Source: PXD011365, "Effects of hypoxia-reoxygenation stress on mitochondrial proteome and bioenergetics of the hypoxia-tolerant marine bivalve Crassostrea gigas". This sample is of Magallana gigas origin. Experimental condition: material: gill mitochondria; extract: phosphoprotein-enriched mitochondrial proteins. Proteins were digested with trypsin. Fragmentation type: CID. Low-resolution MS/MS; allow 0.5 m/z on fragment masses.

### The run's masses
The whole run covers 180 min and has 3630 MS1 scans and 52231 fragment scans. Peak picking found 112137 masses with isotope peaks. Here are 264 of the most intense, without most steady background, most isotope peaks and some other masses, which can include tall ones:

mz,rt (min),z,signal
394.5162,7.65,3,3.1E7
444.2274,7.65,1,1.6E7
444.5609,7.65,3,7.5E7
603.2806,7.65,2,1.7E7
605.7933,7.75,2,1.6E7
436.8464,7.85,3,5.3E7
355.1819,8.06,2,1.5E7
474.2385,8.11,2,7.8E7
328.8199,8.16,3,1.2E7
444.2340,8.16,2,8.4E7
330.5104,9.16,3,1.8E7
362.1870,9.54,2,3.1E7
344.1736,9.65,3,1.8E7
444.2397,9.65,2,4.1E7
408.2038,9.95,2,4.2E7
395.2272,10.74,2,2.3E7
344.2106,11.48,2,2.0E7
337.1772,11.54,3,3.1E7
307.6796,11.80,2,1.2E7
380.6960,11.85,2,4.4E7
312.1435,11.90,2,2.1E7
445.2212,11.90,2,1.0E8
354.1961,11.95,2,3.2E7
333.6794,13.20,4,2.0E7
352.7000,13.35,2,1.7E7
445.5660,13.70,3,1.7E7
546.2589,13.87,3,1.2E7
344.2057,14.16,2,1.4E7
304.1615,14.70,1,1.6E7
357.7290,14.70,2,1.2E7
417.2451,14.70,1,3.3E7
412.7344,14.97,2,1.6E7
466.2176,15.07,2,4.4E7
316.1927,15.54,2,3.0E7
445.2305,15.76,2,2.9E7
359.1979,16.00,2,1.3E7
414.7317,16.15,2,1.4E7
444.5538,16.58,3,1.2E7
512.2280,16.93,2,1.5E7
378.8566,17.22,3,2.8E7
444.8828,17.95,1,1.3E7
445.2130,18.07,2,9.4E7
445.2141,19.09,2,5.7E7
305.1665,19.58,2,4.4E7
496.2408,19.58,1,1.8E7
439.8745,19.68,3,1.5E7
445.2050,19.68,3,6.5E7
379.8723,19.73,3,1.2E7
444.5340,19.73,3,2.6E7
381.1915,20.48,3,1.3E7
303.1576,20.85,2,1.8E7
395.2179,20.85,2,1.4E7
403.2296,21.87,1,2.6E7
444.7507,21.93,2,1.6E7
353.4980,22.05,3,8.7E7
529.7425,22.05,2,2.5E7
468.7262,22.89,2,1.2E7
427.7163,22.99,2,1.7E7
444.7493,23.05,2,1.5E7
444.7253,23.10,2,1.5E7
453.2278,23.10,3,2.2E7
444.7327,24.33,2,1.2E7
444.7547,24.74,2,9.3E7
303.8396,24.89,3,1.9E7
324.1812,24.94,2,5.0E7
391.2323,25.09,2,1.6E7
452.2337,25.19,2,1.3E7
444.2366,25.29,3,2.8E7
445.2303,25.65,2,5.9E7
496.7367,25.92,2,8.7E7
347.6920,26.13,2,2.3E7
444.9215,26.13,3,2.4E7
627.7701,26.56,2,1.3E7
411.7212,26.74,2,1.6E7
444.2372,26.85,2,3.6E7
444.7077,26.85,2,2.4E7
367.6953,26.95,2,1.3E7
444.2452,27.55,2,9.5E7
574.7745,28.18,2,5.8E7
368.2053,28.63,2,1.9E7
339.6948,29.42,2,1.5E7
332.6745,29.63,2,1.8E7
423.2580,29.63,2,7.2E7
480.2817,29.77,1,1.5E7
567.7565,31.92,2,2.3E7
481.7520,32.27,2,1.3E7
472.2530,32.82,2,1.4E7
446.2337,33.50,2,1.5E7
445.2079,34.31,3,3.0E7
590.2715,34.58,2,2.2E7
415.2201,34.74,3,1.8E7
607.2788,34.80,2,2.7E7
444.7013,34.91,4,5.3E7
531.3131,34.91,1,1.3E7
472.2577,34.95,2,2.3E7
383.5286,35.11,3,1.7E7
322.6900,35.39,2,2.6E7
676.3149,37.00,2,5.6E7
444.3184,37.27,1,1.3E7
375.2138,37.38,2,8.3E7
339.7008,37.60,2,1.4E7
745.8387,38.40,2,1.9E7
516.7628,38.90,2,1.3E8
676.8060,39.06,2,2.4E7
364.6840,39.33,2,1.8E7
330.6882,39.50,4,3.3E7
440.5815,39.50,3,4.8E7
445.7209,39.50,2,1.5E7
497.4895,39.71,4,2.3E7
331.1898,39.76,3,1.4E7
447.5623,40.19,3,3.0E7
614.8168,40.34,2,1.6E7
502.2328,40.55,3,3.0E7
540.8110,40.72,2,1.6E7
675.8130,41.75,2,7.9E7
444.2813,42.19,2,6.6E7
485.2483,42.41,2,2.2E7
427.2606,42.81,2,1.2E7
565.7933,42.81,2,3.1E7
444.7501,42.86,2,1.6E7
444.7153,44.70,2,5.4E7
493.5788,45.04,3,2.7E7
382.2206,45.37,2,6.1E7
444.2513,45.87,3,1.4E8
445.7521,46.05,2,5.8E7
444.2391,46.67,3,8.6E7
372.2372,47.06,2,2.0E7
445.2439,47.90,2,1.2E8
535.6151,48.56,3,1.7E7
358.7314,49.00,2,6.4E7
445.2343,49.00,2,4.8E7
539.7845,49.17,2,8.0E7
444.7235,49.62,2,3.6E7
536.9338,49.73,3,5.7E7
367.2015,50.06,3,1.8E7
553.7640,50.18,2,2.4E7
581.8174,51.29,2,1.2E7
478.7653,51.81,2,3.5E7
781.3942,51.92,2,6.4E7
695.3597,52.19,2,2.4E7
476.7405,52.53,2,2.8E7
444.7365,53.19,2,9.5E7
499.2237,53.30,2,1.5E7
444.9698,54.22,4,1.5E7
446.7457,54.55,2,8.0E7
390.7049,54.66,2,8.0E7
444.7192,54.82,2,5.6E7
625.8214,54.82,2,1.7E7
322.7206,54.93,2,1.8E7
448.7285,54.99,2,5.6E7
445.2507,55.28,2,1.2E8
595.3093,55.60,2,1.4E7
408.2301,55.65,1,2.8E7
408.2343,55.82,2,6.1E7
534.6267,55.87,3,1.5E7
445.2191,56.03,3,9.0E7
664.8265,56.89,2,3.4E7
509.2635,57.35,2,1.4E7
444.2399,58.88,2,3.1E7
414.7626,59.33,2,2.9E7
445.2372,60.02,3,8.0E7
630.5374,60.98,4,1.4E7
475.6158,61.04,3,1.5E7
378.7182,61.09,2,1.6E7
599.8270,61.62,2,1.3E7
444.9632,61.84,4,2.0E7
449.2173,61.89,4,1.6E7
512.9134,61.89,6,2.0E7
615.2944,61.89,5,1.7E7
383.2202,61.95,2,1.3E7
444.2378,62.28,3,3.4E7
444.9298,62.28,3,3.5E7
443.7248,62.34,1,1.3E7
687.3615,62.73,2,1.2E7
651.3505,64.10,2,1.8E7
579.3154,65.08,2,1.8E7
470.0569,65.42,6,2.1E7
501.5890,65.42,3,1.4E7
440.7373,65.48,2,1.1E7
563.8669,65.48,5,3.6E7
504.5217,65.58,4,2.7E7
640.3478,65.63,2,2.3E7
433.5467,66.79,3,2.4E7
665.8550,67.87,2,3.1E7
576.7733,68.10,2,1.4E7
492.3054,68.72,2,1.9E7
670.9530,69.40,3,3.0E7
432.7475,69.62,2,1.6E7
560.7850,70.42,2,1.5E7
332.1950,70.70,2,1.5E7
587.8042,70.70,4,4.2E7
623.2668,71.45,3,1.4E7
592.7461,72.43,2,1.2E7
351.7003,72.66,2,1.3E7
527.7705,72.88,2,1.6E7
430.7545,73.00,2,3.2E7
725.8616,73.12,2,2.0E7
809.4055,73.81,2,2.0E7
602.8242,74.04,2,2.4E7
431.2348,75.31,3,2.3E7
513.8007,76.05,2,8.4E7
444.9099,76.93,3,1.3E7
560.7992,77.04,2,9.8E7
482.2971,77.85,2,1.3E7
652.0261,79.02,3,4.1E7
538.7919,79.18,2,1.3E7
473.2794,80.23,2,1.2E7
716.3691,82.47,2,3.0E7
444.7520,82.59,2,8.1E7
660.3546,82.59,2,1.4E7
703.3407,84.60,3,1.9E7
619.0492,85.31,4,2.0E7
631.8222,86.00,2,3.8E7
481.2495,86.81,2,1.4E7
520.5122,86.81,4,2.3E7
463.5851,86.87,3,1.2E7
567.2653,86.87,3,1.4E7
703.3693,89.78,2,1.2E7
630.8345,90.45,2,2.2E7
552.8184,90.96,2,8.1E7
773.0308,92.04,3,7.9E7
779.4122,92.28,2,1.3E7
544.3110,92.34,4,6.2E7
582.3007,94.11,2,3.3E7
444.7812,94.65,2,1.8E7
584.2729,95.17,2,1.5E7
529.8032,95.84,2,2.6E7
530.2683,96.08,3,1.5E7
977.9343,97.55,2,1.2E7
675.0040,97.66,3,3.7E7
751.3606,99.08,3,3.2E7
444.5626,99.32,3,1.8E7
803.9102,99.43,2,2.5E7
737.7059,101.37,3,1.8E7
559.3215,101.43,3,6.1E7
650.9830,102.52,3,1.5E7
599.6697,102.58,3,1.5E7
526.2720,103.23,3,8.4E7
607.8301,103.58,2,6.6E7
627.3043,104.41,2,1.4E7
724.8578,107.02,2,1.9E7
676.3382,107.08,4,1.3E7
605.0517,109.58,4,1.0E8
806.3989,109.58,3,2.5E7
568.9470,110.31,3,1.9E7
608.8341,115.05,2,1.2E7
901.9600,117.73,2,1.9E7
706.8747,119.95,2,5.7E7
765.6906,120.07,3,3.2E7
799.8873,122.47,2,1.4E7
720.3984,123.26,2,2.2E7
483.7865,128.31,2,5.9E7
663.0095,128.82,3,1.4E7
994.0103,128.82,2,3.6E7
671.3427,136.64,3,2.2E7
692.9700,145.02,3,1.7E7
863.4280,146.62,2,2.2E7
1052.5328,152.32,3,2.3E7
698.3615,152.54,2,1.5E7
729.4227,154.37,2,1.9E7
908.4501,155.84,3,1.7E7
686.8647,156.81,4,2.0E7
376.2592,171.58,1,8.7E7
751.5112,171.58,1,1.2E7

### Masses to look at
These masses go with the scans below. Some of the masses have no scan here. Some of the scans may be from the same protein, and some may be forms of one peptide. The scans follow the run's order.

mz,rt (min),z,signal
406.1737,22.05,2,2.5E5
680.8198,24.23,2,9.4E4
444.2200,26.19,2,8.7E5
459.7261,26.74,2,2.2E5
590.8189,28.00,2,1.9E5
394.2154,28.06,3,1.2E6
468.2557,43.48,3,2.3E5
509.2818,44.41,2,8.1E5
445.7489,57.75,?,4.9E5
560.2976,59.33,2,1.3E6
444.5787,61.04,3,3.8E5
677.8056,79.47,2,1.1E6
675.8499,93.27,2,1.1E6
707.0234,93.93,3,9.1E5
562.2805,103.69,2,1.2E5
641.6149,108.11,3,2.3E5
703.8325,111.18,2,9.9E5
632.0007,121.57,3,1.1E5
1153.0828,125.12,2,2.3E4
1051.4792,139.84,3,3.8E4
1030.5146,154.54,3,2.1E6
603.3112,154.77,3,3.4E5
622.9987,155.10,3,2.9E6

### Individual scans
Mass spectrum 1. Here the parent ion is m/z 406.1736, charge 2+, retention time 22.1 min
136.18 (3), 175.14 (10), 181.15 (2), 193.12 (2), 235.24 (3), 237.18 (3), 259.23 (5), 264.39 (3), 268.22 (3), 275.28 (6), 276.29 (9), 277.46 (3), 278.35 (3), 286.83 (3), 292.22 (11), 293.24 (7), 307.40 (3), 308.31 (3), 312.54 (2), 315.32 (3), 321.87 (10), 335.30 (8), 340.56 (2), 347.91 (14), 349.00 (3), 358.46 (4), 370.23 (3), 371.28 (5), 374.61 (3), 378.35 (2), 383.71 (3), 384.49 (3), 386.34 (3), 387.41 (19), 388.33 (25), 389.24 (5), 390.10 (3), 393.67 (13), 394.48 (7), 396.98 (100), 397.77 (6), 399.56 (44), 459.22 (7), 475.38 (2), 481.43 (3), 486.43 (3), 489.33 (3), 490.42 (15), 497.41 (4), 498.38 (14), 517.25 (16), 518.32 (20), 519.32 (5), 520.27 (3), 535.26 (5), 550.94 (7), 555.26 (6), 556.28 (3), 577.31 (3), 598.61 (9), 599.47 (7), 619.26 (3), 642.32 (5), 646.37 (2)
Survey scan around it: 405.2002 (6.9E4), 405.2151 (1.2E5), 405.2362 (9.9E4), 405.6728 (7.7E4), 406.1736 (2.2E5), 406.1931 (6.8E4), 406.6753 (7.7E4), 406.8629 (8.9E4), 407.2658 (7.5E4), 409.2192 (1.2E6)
Fragment ions: none made
Candidate peptides: unidentified

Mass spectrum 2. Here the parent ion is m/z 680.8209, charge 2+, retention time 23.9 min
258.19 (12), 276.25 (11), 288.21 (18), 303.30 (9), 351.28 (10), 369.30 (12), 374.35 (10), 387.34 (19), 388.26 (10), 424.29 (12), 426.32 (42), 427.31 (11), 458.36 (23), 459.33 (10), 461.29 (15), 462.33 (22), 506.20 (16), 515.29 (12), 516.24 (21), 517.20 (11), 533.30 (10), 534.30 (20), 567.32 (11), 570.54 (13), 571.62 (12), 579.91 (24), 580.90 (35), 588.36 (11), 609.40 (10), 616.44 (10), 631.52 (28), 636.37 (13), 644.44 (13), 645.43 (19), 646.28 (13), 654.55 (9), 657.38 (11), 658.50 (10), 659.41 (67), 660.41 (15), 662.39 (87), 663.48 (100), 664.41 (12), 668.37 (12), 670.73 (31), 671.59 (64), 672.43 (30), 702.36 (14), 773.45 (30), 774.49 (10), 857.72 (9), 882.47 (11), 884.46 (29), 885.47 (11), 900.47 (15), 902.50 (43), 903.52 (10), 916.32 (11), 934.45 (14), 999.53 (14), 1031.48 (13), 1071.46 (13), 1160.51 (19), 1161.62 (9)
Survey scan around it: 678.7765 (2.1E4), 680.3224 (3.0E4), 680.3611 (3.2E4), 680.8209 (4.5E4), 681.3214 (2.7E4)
Fragment ions:
  303.30 y2
  374.35 y3
  461.29 y4
  659.41 y6
  773.45 y7
  387.34 y7^2
  902.50 y8
  1031.48 y9
  1160.51 y10
  580.90 y10^2
  588.36 b5
  702.36 b6
  900.47 b8
  884.46 y8-18
  882.47 b8-18
  671.59 prec-18^2
  660.41 y6 isotope
  774.49 y7 isotope
  903.52 y8 isotope
  1161.62 y10 isotope
Candidate peptides: {"TVEEENPTSAQR": "very strong"}

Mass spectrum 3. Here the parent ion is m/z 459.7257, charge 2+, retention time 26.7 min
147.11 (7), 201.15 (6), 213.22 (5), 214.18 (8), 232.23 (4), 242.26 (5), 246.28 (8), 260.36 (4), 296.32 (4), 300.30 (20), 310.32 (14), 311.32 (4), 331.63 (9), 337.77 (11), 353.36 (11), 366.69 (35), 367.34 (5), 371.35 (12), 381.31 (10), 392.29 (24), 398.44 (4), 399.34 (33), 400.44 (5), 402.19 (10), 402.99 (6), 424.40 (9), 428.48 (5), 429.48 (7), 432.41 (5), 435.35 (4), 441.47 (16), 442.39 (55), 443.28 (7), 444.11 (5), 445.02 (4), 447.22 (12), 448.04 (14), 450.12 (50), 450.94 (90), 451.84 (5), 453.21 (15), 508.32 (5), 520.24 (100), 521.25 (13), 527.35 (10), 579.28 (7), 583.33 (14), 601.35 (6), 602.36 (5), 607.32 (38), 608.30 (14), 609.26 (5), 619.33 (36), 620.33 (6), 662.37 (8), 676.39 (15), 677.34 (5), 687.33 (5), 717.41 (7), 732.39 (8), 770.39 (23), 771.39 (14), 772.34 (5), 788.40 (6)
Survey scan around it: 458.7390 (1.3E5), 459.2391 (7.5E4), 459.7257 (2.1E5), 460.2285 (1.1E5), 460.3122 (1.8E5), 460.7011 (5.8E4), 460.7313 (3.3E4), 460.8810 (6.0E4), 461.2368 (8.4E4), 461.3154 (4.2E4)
Fragment ions:
  232.23 y2
  392.29 y3
  520.24 y4
  619.33 y5
  310.32 y5^2
  732.39 y6
  366.69 y6^2
  424.40 y7^2
  300.30 b3
  399.34 b4
  527.35 b5
  687.33 b6
  214.18 y2-18
  601.35 y5-18
  381.31 b4-18
  371.35 a4
  450.94 prec-18^2
  400.44 b4 isotope
  521.25 y4 isotope
  620.33 y5 isotope
Candidate peptides: {"ADLVQC[Carbamidomethyl]GR": "very strong"}

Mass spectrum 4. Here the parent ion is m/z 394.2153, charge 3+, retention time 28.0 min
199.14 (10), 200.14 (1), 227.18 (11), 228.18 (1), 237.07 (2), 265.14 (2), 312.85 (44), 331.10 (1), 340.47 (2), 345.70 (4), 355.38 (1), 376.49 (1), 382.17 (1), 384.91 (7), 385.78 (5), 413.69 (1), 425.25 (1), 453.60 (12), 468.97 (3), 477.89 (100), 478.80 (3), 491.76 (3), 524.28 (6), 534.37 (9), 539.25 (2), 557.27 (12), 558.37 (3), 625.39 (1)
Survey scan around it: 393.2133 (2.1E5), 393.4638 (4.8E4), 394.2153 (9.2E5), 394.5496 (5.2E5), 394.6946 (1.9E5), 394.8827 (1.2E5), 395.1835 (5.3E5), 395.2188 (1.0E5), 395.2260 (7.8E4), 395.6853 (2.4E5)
Fragment ions:
  312.85 y6^2
  477.89 y10^2
  534.37 y11^2
  227.18 b2
  557.27 b6
  199.14 a2
  558.37 b6 isotope
Candidate peptides: {"ILGASDPHSGVK": "strong"}

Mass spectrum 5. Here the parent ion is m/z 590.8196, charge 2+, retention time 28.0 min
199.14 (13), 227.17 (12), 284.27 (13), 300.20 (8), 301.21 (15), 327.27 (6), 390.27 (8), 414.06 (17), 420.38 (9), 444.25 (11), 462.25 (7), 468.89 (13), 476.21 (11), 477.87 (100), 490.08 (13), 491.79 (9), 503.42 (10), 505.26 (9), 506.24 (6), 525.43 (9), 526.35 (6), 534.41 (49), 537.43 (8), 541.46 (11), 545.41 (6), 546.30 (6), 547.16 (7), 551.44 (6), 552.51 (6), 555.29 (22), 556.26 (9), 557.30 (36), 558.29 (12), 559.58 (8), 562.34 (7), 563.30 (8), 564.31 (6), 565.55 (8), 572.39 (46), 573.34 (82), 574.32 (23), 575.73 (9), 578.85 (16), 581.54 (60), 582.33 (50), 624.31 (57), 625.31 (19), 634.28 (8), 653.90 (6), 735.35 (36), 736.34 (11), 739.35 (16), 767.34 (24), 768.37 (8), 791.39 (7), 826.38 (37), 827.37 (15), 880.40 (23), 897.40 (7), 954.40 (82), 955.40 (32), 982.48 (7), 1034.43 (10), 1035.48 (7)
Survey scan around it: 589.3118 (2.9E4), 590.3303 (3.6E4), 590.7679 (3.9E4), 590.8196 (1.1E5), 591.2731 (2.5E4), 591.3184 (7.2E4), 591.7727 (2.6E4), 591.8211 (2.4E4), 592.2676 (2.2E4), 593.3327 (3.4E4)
Same neutral mass as scan 4, at another charge and at about the same time. Recurring here: scan 4's b2, b6, y10^2 and y11^2.
Fragment ions:
  390.27 y4
  624.31 y6
  739.35 y7
  826.38 y8
  897.40 y9
  954.40 y10
  477.87 y10^2
  534.41 y11^2
  227.17 b2
  284.27 b3
  557.30 b6
  791.39 b8
  1034.43 b11
  880.40 y9-17
  525.43 y11-18^2
  199.14 a2
  327.27 a4
  581.54 prec-18^2
  558.29 b6 isotope
  625.31 y6 isotope
  827.37 y8 isotope
  955.40 y10 isotope
  1035.48 b11 isotope
Candidate peptides: {"ILGASDPHSGVK": "very strong"}

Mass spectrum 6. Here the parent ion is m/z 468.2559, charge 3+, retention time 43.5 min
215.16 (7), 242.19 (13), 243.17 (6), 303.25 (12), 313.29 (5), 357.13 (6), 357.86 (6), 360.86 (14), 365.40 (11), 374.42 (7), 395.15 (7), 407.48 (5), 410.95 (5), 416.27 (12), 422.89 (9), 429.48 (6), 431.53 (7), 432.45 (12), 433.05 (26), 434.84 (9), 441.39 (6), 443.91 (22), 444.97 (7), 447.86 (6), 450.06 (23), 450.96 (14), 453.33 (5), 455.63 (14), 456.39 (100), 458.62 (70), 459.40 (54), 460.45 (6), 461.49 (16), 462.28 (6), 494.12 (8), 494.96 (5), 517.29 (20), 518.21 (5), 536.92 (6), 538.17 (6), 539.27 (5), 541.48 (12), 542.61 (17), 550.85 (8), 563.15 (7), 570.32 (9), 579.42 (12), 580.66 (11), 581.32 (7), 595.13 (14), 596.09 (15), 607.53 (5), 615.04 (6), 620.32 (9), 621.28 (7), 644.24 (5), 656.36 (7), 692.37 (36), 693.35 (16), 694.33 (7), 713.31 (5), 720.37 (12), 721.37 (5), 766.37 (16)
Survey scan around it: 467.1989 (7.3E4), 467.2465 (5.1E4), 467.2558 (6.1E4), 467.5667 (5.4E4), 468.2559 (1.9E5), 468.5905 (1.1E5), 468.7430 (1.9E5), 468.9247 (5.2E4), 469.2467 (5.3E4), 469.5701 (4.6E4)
Fragment ions:
  303.25 y2
  416.27 y3
  517.29 y4
  374.42 y6^2
  357.13 b3
  541.48 b5
  656.36 b6
  443.91 b8^2
  550.85 b10^2
  615.04 b11^2
  434.84 b8-18^2
  518.21 y4 isotope
Candidate peptides: {"VKEALDTETLQR": "very strong"}

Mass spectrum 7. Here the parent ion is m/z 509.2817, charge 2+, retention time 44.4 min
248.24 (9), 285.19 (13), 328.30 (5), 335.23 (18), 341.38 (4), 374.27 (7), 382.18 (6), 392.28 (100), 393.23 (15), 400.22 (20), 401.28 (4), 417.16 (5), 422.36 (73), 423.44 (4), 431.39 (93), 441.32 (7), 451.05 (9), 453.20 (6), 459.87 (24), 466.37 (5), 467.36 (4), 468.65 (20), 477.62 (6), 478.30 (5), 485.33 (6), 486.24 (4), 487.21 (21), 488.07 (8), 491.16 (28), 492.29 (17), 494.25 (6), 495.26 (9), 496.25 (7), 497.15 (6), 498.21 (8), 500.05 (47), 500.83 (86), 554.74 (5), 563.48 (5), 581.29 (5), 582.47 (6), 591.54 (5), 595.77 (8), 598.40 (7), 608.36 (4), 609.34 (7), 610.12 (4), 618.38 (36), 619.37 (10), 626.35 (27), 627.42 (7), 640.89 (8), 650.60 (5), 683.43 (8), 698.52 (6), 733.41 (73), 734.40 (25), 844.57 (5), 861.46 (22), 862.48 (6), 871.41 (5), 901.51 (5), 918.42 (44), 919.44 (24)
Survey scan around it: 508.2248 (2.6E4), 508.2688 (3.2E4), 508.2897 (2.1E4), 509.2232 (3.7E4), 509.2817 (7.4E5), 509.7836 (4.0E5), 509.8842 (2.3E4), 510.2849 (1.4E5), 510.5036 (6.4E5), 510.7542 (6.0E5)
Fragment ions:
  248.24 y2
  335.23 y3
  392.28 y4
  618.38 y6
  733.41 y7
  861.46 y8
  431.39 y8^2
  918.42 y9
  459.87 y9^2
  285.19 b3
  400.22 b4
  626.35 b6
  683.43 b7
  871.41 b9
  374.27 y4-18
  487.21 y5-18
  422.36 y8-18^2
  901.51 y9-17
  382.18 b4-18
  495.26 b5-18
  608.36 b6-18
  609.34 b6-17
  485.33 a5
  598.40 a6
  500.05 prec-18^2
  393.23 y4 isotope
  401.28 b4 isotope
  488.07 y5-18 isotope
  619.37 y6 isotope
  627.42 b6 isotope
  734.40 y7 isotope
  862.48 y8 isotope
  919.44 y9 isotope
Candidate peptides: {"VGQDLIGSTK": "very strong"}

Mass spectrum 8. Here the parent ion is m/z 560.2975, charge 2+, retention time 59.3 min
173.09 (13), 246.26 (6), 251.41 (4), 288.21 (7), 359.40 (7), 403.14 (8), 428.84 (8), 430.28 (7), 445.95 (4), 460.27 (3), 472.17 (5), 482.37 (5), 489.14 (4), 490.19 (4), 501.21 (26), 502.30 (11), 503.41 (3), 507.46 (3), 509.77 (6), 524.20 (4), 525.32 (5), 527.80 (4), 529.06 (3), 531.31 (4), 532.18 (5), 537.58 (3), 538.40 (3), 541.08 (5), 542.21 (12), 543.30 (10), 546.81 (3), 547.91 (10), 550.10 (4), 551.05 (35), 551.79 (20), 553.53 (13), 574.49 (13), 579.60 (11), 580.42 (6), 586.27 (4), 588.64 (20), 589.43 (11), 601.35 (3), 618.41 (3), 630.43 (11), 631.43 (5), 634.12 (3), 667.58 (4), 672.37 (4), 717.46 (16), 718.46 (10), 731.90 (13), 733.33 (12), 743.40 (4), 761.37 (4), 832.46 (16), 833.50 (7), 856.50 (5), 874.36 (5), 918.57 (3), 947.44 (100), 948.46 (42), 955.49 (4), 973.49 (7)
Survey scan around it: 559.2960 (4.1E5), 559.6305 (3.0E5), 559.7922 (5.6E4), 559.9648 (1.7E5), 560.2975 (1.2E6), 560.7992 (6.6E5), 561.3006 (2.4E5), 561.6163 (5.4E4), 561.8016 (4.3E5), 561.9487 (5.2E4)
Fragment ions:
  246.26 y2
  430.28 y4
  630.43 y6
  717.46 y7
  832.46 y8
  947.44 y9
  509.77 y10^2
  173.09 b2
  288.21 b3
  403.14 b4
  490.19 b5
  761.37 b8
  874.36 b9
  973.49 b10
  525.32 y5-18
  472.17 b5-18
  672.37 b7-18
  743.40 b8-18
  856.50 b9-18
  955.49 b10-18
  733.33 a8
  551.05 prec-18^2
  631.43 y6 isotope
  833.50 y8 isotope
  948.46 y9 isotope
Candidate peptides: {"TADDSSLALVK": "very strong"}

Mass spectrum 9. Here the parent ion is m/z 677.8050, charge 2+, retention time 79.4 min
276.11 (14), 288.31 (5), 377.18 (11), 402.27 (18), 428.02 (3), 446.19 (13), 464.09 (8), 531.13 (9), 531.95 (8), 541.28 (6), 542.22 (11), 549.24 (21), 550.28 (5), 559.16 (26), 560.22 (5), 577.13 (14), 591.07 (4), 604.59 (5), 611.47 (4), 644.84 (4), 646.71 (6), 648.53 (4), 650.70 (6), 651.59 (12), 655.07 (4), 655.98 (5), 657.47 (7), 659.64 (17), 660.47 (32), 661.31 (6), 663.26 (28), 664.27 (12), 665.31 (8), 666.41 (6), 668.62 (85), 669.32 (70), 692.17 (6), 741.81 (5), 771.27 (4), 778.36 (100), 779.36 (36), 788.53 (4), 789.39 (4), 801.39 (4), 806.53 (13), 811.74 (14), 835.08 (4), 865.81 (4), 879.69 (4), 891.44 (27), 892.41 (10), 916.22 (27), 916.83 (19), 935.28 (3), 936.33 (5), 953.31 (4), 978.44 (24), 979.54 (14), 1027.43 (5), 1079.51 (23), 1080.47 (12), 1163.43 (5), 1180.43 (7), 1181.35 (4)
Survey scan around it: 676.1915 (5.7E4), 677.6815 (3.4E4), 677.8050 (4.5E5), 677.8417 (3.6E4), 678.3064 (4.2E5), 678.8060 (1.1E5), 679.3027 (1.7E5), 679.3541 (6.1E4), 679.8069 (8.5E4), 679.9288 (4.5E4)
Fragment ions:
  288.31 y2
  402.27 y3
  549.24 y4
  663.26 y5
  778.36 y6
  891.44 y7
  978.44 y8
  1079.51 y9
  276.11 b2
  377.18 b3
  464.09 b4
  577.13 b5
  692.17 b6
  953.31 b8
  1180.43 b10
  559.16 b5-18
  935.28 b8-18
  936.33 b8-17
  1163.43 b10-17
  446.19 b4-18 or y7^2
  531.13 y4-18 or y9-18^2
  668.62 prec-18^2
  550.28 y4 isotope
  560.22 b5-18 isotope
  664.27 y5 isotope
  779.36 y6 isotope
  892.41 y7 isotope
  979.54 y8 isotope
  1080.47 y9 isotope
  1181.35 b10 isotope
Candidate peptides: {"C[Carbamidomethyl]DTSIDNFNIR": "very strong"}

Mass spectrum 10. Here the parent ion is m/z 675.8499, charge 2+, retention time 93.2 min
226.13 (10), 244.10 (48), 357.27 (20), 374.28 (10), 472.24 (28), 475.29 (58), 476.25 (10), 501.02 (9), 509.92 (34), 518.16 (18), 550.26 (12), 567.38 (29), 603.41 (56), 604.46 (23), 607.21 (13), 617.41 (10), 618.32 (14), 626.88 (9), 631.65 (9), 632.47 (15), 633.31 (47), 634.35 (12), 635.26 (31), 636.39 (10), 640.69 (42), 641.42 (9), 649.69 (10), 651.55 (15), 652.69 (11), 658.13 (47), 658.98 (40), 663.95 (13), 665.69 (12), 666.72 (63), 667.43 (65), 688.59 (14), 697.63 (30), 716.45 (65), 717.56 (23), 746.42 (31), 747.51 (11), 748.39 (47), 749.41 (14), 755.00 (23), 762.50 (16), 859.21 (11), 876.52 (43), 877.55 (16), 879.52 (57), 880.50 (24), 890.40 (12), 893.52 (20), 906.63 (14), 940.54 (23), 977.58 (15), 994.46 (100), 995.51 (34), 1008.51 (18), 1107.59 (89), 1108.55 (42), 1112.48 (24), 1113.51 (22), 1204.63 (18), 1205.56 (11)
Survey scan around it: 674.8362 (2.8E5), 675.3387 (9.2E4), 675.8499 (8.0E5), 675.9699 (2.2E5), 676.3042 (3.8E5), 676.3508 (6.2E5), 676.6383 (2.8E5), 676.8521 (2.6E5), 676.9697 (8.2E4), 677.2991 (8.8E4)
Fragment ions:
  374.28 y3
  475.29 y4
  603.41 y5
  716.45 y6
  879.52 y7
  994.46 y8
  1107.59 y9
  244.10 b2
  472.24 b4
  635.26 b5
  748.39 b6
  876.52 b7
  1204.63 b10
  226.13 b2-18
  357.27 b3 or y3-17
  618.32 y10^2 or b5-17
  977.58 b8 or y8-17
  666.72 prec-18^2
  476.25 y4 isotope
  604.46 y5 isotope
  636.39 b5 isotope
  717.56 y6 isotope
  749.41 b6 isotope
  877.55 b7 isotope
  880.50 y7 isotope
  995.51 y8 isotope
  1108.55 y9 isotope
  1205.56 b10 isotope
Candidate peptides: {"DQLDYLQTNLK": "very strong"}

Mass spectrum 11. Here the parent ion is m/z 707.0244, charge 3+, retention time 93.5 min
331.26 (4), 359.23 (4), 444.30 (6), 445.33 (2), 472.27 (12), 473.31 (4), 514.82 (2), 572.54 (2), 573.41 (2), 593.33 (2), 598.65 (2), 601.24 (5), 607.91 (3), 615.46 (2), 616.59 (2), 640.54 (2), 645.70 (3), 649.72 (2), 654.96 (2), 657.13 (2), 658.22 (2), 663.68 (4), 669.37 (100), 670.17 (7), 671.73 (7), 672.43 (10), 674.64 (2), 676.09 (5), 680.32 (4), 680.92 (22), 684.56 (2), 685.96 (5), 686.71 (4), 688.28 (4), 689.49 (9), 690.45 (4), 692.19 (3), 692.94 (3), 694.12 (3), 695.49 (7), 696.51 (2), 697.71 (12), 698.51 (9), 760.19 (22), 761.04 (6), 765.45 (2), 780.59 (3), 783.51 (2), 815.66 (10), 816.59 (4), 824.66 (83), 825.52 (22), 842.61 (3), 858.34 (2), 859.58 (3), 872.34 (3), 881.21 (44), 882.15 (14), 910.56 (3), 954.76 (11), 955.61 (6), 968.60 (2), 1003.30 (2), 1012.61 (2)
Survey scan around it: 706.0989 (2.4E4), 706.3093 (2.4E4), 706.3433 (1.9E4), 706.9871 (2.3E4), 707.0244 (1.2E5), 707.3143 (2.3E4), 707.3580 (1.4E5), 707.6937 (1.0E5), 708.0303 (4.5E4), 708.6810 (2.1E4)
Fragment ions:
  842.61 y7
  514.82 y9^2
  572.54 y10^2
  760.19 y13^2
  881.21 y15^2
  954.76 y16^2
  669.37 y17^3
  359.23 b4
  601.24 b6
  472.27 y4 or b5
  815.66 b15-18^2 or y14-18^2
  824.66 y14^2 or b15^2
Candidate peptides: {"GGPFIENNFDSVVTR[Methyl]PNNK": "moderate", "GGPFIENNFD[Methyl]SVVTRPNNK": "very weak"}
Positional isomers that this scan does not fully resolve.

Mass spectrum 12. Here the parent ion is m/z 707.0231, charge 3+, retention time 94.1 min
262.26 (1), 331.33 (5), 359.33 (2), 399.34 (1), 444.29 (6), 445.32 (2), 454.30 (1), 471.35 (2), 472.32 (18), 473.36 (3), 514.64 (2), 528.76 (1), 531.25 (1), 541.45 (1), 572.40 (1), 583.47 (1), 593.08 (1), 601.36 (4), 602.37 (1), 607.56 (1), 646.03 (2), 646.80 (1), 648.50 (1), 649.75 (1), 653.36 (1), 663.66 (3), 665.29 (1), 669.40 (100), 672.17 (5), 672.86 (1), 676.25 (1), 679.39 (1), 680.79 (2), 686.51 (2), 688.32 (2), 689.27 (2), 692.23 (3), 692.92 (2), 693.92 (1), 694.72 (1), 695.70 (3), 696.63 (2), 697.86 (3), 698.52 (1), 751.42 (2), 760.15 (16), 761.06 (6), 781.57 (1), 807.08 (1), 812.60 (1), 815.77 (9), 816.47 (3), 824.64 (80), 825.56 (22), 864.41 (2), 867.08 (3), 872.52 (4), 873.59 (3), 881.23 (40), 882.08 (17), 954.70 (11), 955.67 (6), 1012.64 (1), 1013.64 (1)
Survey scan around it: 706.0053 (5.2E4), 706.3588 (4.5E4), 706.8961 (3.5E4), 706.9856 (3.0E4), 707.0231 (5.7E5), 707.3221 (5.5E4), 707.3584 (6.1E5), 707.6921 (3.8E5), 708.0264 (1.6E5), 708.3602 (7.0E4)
Fragment ions:
  760.15 y13^2
  881.23 y15^2
  954.70 y16^2
  669.40 y17^3
  359.33 b4
  601.36 b6
  444.29 a5
  472.32 y4 or b5
  824.64 y14^2 or b15^2
  602.37 b6 isotope
Candidate peptides: {"GGPFIENNFDSVVTR[Methyl]PNNK": "moderate", "GGPFIENNFD[Methyl]SVVTRPNNK": "very weak"}
Positional isomers that this scan does not fully resolve.

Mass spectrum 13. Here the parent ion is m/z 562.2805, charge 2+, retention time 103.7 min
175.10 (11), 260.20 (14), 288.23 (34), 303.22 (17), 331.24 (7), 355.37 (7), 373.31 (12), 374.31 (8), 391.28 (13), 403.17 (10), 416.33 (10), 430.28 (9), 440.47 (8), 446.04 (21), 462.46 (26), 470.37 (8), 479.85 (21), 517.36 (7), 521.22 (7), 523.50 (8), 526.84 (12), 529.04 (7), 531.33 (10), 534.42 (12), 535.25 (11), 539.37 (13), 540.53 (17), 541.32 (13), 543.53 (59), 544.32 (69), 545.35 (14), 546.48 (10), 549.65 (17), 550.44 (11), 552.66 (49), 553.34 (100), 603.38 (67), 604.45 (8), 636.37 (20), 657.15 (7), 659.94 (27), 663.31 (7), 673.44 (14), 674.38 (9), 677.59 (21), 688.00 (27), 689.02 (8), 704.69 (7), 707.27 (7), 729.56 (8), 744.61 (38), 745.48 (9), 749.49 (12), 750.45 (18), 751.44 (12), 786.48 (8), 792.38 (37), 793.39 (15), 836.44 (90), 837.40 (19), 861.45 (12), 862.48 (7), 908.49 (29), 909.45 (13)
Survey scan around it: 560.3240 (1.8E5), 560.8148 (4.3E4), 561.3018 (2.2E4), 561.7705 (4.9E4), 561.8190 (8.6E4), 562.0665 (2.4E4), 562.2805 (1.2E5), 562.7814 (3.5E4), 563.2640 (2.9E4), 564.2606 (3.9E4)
Fragment ions:
  175.10 y1
  521.22 y4
  636.37 y5
  749.49 y6
  836.44 y7
  288.23 b2
  603.38 b5
  470.37 b4-18
  861.45 b7-17
  260.20 a2
  553.34 prec-18^2
  604.45 b5 isotope
  837.40 y7 isotope
  862.48 b7-17 isotope
Candidate peptides: {"TWSLDQFAR": "moderate"}

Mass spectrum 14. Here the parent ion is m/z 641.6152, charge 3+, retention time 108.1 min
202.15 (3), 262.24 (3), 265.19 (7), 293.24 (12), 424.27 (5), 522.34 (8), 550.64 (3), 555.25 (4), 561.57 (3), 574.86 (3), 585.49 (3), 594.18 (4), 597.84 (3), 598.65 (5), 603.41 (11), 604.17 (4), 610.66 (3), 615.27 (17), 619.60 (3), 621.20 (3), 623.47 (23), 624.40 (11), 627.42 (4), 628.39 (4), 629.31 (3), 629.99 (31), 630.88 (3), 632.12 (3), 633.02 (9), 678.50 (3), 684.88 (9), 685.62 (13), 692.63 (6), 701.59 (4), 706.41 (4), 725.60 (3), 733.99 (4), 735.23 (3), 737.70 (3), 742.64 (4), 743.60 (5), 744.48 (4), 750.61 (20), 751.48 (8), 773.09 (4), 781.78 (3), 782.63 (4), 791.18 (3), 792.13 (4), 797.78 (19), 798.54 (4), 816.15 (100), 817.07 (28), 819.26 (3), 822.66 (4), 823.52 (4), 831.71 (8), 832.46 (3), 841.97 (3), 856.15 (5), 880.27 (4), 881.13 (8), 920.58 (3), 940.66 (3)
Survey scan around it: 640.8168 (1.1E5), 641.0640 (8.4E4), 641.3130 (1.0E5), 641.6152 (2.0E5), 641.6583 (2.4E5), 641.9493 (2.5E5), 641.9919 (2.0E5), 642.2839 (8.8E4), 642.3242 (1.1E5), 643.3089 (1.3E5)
Fragment ions:
  262.24 y2
  706.41 y6
  819.26 y7
  574.86 y10^2
  684.88 y12^2
  750.61 y13^2
  816.15 y14^2
  293.24 b2
  424.27 b3
  555.25 b4
  594.18 b5-18
  265.19 a2
Candidate peptides: {"YEMMGYDTLLGSHYDK": "very strong"}

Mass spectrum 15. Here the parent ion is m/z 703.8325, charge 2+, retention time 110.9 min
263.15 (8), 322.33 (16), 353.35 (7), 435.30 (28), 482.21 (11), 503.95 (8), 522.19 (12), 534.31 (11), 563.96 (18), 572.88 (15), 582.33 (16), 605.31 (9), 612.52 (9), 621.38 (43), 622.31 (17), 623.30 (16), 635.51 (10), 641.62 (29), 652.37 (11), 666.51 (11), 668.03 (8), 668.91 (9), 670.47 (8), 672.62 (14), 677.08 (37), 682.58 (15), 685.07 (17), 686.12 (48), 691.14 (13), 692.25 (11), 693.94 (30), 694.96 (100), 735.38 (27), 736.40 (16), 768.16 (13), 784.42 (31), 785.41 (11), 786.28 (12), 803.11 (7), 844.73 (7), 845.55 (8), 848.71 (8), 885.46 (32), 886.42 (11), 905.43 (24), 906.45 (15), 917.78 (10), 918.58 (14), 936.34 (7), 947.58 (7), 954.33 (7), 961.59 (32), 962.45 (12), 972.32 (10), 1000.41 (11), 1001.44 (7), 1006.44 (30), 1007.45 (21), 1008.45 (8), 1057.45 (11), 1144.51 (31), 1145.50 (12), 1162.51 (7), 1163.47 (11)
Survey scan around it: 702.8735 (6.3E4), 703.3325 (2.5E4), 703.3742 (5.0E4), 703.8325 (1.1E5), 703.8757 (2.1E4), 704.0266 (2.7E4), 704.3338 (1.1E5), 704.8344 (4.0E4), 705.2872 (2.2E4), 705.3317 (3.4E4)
Fragment ions:
  322.33 y2
  435.30 y3
  534.31 y4
  621.38 y5
  784.42 y6
  885.46 y7
  1000.41 y8
  1057.45 y9
  1144.51 y10
  572.88 y10^2
  263.15 b2
  522.19 b5
  786.28 b7
  972.32 b9
  605.31 b6-18
  954.33 b9-18
  694.96 prec-18^2
  622.31 y5 isotope
  785.41 y6 isotope
  886.42 y7 isotope
  1001.44 y8 isotope
  1145.50 y10 isotope
Candidate peptides: {"FDSGDTYSVIFR": "very strong"}

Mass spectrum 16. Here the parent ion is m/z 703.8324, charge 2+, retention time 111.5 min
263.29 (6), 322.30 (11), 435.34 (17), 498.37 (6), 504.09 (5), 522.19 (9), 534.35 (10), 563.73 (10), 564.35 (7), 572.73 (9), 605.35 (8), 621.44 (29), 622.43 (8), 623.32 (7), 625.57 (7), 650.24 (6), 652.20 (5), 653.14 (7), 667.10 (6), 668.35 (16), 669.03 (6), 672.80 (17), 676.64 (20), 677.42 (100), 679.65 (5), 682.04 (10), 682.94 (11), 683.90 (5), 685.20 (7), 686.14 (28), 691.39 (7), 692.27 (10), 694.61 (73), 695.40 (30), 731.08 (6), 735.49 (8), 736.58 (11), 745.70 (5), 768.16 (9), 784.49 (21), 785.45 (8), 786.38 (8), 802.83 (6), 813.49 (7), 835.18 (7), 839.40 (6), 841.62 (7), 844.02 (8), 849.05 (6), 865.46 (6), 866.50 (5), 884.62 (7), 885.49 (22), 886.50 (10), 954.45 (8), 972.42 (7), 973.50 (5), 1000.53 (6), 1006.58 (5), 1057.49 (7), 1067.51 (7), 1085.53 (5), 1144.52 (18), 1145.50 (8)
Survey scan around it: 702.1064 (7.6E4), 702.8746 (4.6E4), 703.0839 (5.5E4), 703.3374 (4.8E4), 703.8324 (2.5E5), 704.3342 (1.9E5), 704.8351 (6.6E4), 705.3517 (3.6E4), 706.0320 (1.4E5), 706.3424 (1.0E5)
Same precursor as scan 15. Shared peaks include scan 15's y3, y4, y5, y6, y7, y8, y10 and y10^2.
Fragment ions:
  322.30 y2
  435.34 y3
  534.35 y4
  621.44 y5
  784.49 y6
  885.49 y7
  1000.53 y8
  1144.52 y10
  572.73 y10^2
  522.19 b5
  972.42 b9
  1085.53 b10
  605.35 b6-18
  954.45 b9-18
  1067.51 b10-18
  694.61 prec-18^2
  622.43 y5 isotope
  785.45 y6 isotope
  886.50 y7 isotope
  973.50 b9 isotope
  1145.50 y10 isotope
Candidate peptides: {"FDSGDTYSVIFR": "very strong"}

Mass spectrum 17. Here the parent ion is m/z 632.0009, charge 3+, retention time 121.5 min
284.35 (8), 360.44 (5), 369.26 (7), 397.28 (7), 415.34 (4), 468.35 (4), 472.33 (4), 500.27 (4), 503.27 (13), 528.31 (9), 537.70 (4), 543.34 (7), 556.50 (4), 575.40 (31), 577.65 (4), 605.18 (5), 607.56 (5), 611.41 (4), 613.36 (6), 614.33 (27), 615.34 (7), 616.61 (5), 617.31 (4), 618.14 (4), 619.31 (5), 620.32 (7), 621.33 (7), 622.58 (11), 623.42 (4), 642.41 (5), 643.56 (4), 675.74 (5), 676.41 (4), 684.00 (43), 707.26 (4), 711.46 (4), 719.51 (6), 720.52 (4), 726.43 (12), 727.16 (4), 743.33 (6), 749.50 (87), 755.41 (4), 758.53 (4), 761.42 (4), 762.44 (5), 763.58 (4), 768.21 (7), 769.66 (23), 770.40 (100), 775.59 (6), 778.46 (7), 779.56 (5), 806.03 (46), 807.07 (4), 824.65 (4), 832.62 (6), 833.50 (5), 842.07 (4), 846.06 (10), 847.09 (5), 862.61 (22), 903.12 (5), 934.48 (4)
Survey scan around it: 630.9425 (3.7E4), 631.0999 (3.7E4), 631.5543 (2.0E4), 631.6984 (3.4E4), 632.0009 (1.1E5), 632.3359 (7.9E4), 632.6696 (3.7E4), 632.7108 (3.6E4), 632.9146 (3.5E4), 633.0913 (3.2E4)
Fragment ions:
  684.00 y12^2
  749.50 y13^2
  806.03 y14^2
  862.61 y15^2
  575.40 y15^3
  397.28 b4
  528.31 b5
  846.06 b15^2
Candidate peptides: {"GILLMDPDNQIHVFPGK": "very strong"}

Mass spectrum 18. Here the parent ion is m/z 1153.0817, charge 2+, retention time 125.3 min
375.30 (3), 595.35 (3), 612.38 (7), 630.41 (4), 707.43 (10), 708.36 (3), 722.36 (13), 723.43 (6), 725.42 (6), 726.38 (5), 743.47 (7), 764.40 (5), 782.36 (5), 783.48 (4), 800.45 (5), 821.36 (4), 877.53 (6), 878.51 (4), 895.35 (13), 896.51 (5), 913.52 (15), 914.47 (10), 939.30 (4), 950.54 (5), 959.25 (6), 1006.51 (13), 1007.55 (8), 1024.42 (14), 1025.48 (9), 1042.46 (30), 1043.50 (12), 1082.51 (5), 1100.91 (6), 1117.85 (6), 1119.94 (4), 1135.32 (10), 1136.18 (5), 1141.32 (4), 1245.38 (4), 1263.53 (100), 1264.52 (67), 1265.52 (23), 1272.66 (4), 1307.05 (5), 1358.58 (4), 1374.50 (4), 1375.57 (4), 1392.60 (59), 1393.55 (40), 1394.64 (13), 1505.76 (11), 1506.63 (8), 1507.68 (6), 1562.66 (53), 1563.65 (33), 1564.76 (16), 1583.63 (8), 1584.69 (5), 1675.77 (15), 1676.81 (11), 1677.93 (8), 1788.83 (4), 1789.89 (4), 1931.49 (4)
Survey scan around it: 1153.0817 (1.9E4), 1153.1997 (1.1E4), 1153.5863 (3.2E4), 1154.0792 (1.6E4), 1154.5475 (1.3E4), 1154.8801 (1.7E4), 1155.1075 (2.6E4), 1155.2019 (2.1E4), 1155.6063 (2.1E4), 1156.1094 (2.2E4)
Fragment ions:
  375.30 y3
  722.36 y6
  821.36 y7
  950.54 y8
  1263.53 y11
  1392.60 y12
  1505.76 y13
  1562.66 y14
  1675.77 y15
  1788.83 y16
  630.41 b6
  743.47 b7
  800.45 b8
  913.52 b9
  1042.46 b10
  1583.63 b15
  1374.50 y12-18
  1006.51 y18-18^2
  612.38 b6-18
  725.42 b7-18
  782.36 b8-18
  1024.42 b10-18
  895.35 b9-18 or y16^2
  723.43 y6 isotope
  914.47 b9 isotope
  1043.50 b10 isotope
  1264.52 y11 isotope
  1393.55 y12 isotope
  1506.63 y13 isotope
  1563.65 y14 isotope
  1584.69 b15 isotope
  1676.81 y15 isotope
  1789.89 y16 isotope
Candidate peptides: {"STSLQILGLEPSEEVSMETVR": "very strong"}

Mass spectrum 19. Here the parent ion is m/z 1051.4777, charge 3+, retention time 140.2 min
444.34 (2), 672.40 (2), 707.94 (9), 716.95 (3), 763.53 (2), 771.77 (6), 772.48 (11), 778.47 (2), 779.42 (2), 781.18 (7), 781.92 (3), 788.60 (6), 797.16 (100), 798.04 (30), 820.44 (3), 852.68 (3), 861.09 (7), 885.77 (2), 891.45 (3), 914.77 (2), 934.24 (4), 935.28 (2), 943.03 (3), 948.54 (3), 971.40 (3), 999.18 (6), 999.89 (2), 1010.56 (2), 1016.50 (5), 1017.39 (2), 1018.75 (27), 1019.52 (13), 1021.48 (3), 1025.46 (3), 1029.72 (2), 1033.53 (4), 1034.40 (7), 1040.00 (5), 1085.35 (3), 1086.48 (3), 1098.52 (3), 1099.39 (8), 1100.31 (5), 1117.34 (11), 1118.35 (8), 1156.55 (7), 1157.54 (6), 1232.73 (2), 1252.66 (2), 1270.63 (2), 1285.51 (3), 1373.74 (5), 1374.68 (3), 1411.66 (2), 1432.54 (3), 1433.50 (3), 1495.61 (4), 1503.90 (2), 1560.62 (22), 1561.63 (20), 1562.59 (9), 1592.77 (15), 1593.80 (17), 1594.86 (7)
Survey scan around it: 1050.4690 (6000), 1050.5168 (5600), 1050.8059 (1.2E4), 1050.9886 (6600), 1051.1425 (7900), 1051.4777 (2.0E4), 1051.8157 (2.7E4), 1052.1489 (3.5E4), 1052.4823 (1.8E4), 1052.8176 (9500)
Fragment ions:
  672.40 y6
  971.40 y9
  1156.55 y11
  1495.61 y14
  1592.77 y15
  797.16 y15^2
  861.09 y16^2
  1018.75 y19^2
  1016.50 b9
  1117.34 b10
  1285.51 b12
  1432.54 b13
  1560.62 b14
  1034.40 b19^2
  1252.66 y12-17
  1099.39 b10-18
  707.94 b13-18^2
  1017.39 b9 isotope
  1118.35 b10 isotope
  1157.54 y11 isotope
  1561.63 b14 isotope
  1593.80 y15 isotope
Candidate peptides: {"DDTC[Propionamide]HTSQGTPAFQPPEIANGLESFSGFK": "very weak"}

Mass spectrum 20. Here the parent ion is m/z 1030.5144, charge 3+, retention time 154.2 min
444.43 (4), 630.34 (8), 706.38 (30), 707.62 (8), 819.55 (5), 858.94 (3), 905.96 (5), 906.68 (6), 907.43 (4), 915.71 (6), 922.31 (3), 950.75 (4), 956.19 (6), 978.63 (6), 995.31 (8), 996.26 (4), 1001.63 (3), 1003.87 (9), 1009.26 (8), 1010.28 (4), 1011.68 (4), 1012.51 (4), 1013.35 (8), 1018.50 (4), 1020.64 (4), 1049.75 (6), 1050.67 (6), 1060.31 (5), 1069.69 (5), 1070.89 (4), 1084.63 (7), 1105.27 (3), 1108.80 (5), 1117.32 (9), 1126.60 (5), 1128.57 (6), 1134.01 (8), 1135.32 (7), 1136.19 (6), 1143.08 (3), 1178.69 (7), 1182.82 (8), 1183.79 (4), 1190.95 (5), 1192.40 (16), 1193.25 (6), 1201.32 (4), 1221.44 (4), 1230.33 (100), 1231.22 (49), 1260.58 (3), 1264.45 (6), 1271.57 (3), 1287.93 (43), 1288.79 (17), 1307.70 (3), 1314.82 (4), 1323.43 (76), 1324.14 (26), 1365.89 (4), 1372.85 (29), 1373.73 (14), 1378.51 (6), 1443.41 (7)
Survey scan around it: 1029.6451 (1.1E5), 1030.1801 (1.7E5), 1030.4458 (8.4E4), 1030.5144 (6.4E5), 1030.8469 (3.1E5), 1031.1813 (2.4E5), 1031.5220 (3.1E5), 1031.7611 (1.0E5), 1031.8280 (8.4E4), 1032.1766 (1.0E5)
Fragment ions:
  706.38 y6
  1307.70 y11
  907.43 y15^2
  956.19 y16^2
  1020.64 y17^2
  1049.75 b9
  1178.69 b10
  1192.40 b20^2
Candidate peptides: {"KGYEVLFLVEPVDEYC[Carbamidomethyl]IQSLPEFEGK picked at isotope +1": "strong"}

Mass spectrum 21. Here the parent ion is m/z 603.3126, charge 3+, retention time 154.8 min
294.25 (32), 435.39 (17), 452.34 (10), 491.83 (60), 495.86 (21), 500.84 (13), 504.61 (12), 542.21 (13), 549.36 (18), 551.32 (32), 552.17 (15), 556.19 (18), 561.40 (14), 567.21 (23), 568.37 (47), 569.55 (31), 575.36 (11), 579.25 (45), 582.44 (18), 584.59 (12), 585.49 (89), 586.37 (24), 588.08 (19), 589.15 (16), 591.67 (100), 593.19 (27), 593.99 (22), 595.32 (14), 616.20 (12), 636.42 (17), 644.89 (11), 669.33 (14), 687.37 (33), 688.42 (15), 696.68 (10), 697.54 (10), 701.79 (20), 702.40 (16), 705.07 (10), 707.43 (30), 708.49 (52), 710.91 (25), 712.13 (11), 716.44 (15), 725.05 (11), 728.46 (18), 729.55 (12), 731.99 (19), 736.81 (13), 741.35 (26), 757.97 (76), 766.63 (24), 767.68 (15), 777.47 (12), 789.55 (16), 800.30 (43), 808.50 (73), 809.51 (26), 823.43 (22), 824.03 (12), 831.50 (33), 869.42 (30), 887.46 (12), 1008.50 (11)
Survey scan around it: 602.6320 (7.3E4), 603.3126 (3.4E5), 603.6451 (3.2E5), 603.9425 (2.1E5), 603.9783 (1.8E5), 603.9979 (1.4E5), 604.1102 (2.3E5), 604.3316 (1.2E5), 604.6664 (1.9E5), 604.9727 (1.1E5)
Fragment ions:
  294.25 y2
  579.25 y4
  707.43 y5
  808.50 y6
  710.91 y12^2
  616.20 b6
  687.37 b7
  800.30 b8
  887.46 b9
  500.84 b10^2
  551.32 b11^2
  708.49 b13^2
  757.97 b14^2
  831.50 b15^2
  669.33 b7-18
  869.42 b9-18
  435.39 b9-18^2
  491.83 b10-18^2
  561.40 y9^2 or y4-18
  688.42 b7 isotope
  809.51 y6 isotope
Candidate peptides: {"SGNEDLALSLTQWVFK": "very strong"}

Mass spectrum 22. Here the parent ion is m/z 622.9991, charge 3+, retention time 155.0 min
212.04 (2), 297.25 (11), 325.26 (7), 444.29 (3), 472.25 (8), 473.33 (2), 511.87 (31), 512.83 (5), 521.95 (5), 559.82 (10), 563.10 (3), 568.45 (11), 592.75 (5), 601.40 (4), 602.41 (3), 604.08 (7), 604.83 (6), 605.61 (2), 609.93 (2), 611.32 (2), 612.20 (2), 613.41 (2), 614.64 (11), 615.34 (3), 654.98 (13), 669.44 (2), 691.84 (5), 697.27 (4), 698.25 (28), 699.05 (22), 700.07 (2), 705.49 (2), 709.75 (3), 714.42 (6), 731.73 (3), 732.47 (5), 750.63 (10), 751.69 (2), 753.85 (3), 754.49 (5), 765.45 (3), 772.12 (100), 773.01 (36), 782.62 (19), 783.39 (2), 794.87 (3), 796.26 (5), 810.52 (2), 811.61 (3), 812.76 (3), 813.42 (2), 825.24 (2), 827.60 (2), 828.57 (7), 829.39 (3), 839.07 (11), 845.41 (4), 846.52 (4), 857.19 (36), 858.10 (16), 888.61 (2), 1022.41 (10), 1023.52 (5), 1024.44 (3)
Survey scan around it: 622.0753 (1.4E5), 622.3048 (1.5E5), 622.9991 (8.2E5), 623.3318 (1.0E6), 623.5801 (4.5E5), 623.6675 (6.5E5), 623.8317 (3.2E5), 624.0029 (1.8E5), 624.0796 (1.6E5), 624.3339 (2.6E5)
Fragment ions:
  765.45 y6
  1022.41 y8
  511.87 y8^2
  568.45 y9^2
  698.25 y11^2
  772.12 y12^2
  828.57 y13^2
  857.19 y14^2
  212.04 b3
  325.26 b4
  472.25 b5
  732.47 b7
  845.41 b8
  601.40 b6-18
  297.25 a4
  473.33 b5 isotope
  1023.52 y8 isotope
Candidate peptides: {"GPGLFFILPC[Carbamidomethyl]IDDFKK": "strong"}

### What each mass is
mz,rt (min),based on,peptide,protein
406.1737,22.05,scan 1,unknown,-
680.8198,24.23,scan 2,TVEEENPTSAQR,Uncharacterized protein in xynA 3'region (K1QE80)
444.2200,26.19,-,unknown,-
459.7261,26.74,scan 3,ADLVQC[Carbamidomethyl]GR,ER membrane protein complex subunit 1 (A0A8W8KIM6)
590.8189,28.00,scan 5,ILGASDPHSGVK,a variant or close relative of Receptor protein-tyrosine kinase (A0A8W8MD80)
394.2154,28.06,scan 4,ILGASDPHSGVK,a variant or close relative of Receptor protein-tyrosine kinase (A0A8W8MD80)
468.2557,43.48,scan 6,VKEALDTETLQR,Serine/threonine-protein kinase STK11 (K1QTW2)
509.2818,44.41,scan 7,VGQDLIGSTK,a variant or close relative of Counting factor associated protein D (A0A8W8NWQ5)
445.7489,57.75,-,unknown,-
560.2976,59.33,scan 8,TADDSSLALVK,Dolichyl-diphosphooligosaccharide--protein glycosyltransferase 48 kDa subunit (A0A8W8K5P7)
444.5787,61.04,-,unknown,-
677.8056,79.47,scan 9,C[Carbamidomethyl]DTSIDNFNIR,Receptor protein-tyrosine kinase (A0A8W8MD80)
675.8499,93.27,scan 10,DQLDYLQTNLK,Tetraspanin (K1R9V5)
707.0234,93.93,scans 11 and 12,GGPFIENNFDSVVTR[Methyl]PNNK (uncertain),"Receptor protein-tyrosine kinase (A0A8W8MD80), if the peptide is right"
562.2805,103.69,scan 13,TWSLDQFAR (uncertain),"Uncharacterized protein in xynA 3'region (K1QE80), if the peptide is right"
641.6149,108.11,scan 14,YEMMGYDTLLGSHYDK,Counting factor associated protein D (A0A8W8NWQ5)
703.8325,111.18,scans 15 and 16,FDSGDTYSVIFR,Receptor protein-tyrosine kinase (A0A8W8MD80)
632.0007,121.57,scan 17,GILLMDPDNQIHVFPGK,ER membrane protein complex subunit 1 (A0A8W8KIM6)
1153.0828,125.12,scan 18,STSLQILGLEPSEEVSMETVR,ER membrane protein complex subunit 1 (A0A8W8KIM6)
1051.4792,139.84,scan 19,DDTC[Propionamide]HTSQGTPAFQPPEIANGLESFSGFK (only a guess),"Serine/threonine-protein kinase STK11 (K1QTW2), if the peptide is right"
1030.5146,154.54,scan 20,KGYEVLFLVEPVDEYC[Carbamidomethyl]IQSLPEFEGK picked at isotope +1,Histidine kinase/HSP90-like ATPase domain-containing protein (A0A8W8LXQ1)
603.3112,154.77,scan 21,SGNEDLALSLTQWVFK,Dolichyl-diphosphooligosaccharide--protein glycosyltransferase 48 kDa subunit (A0A8W8K5P7)
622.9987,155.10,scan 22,GPGLFFILPC[Carbamidomethyl]IDDFKK,Mechanosensory protein 2 (K1Q525)

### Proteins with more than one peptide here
- Scans 3, 17 and 18: 3 peptides of ER membrane protein complex subunit 1 (A0A8W8KIM6, Magallana gigas). These scans cover residues 139-146, 261-281 and 617-633 of its 977 residues.
- Scans 4, 5, 9, 15 and 16: 3 peptides of Receptor protein-tyrosine kinase (A0A8W8MD80, Magallana gigas) or of its close relatives. Scans 11 and 12 may belong here too.
- Scans 7 and 14: 2 peptides of Counting factor associated protein D (A0A8W8NWQ5, Magallana gigas) or of its close relatives.
- Scans 8 and 21: 2 peptides of Dolichyl-diphosphooligosaccharide--protein glycosyltransferase 48 kDa subunit (A0A8W8K5P7, Magallana gigas). These scans cover residues 52-62 and 259-274 of its 431 residues.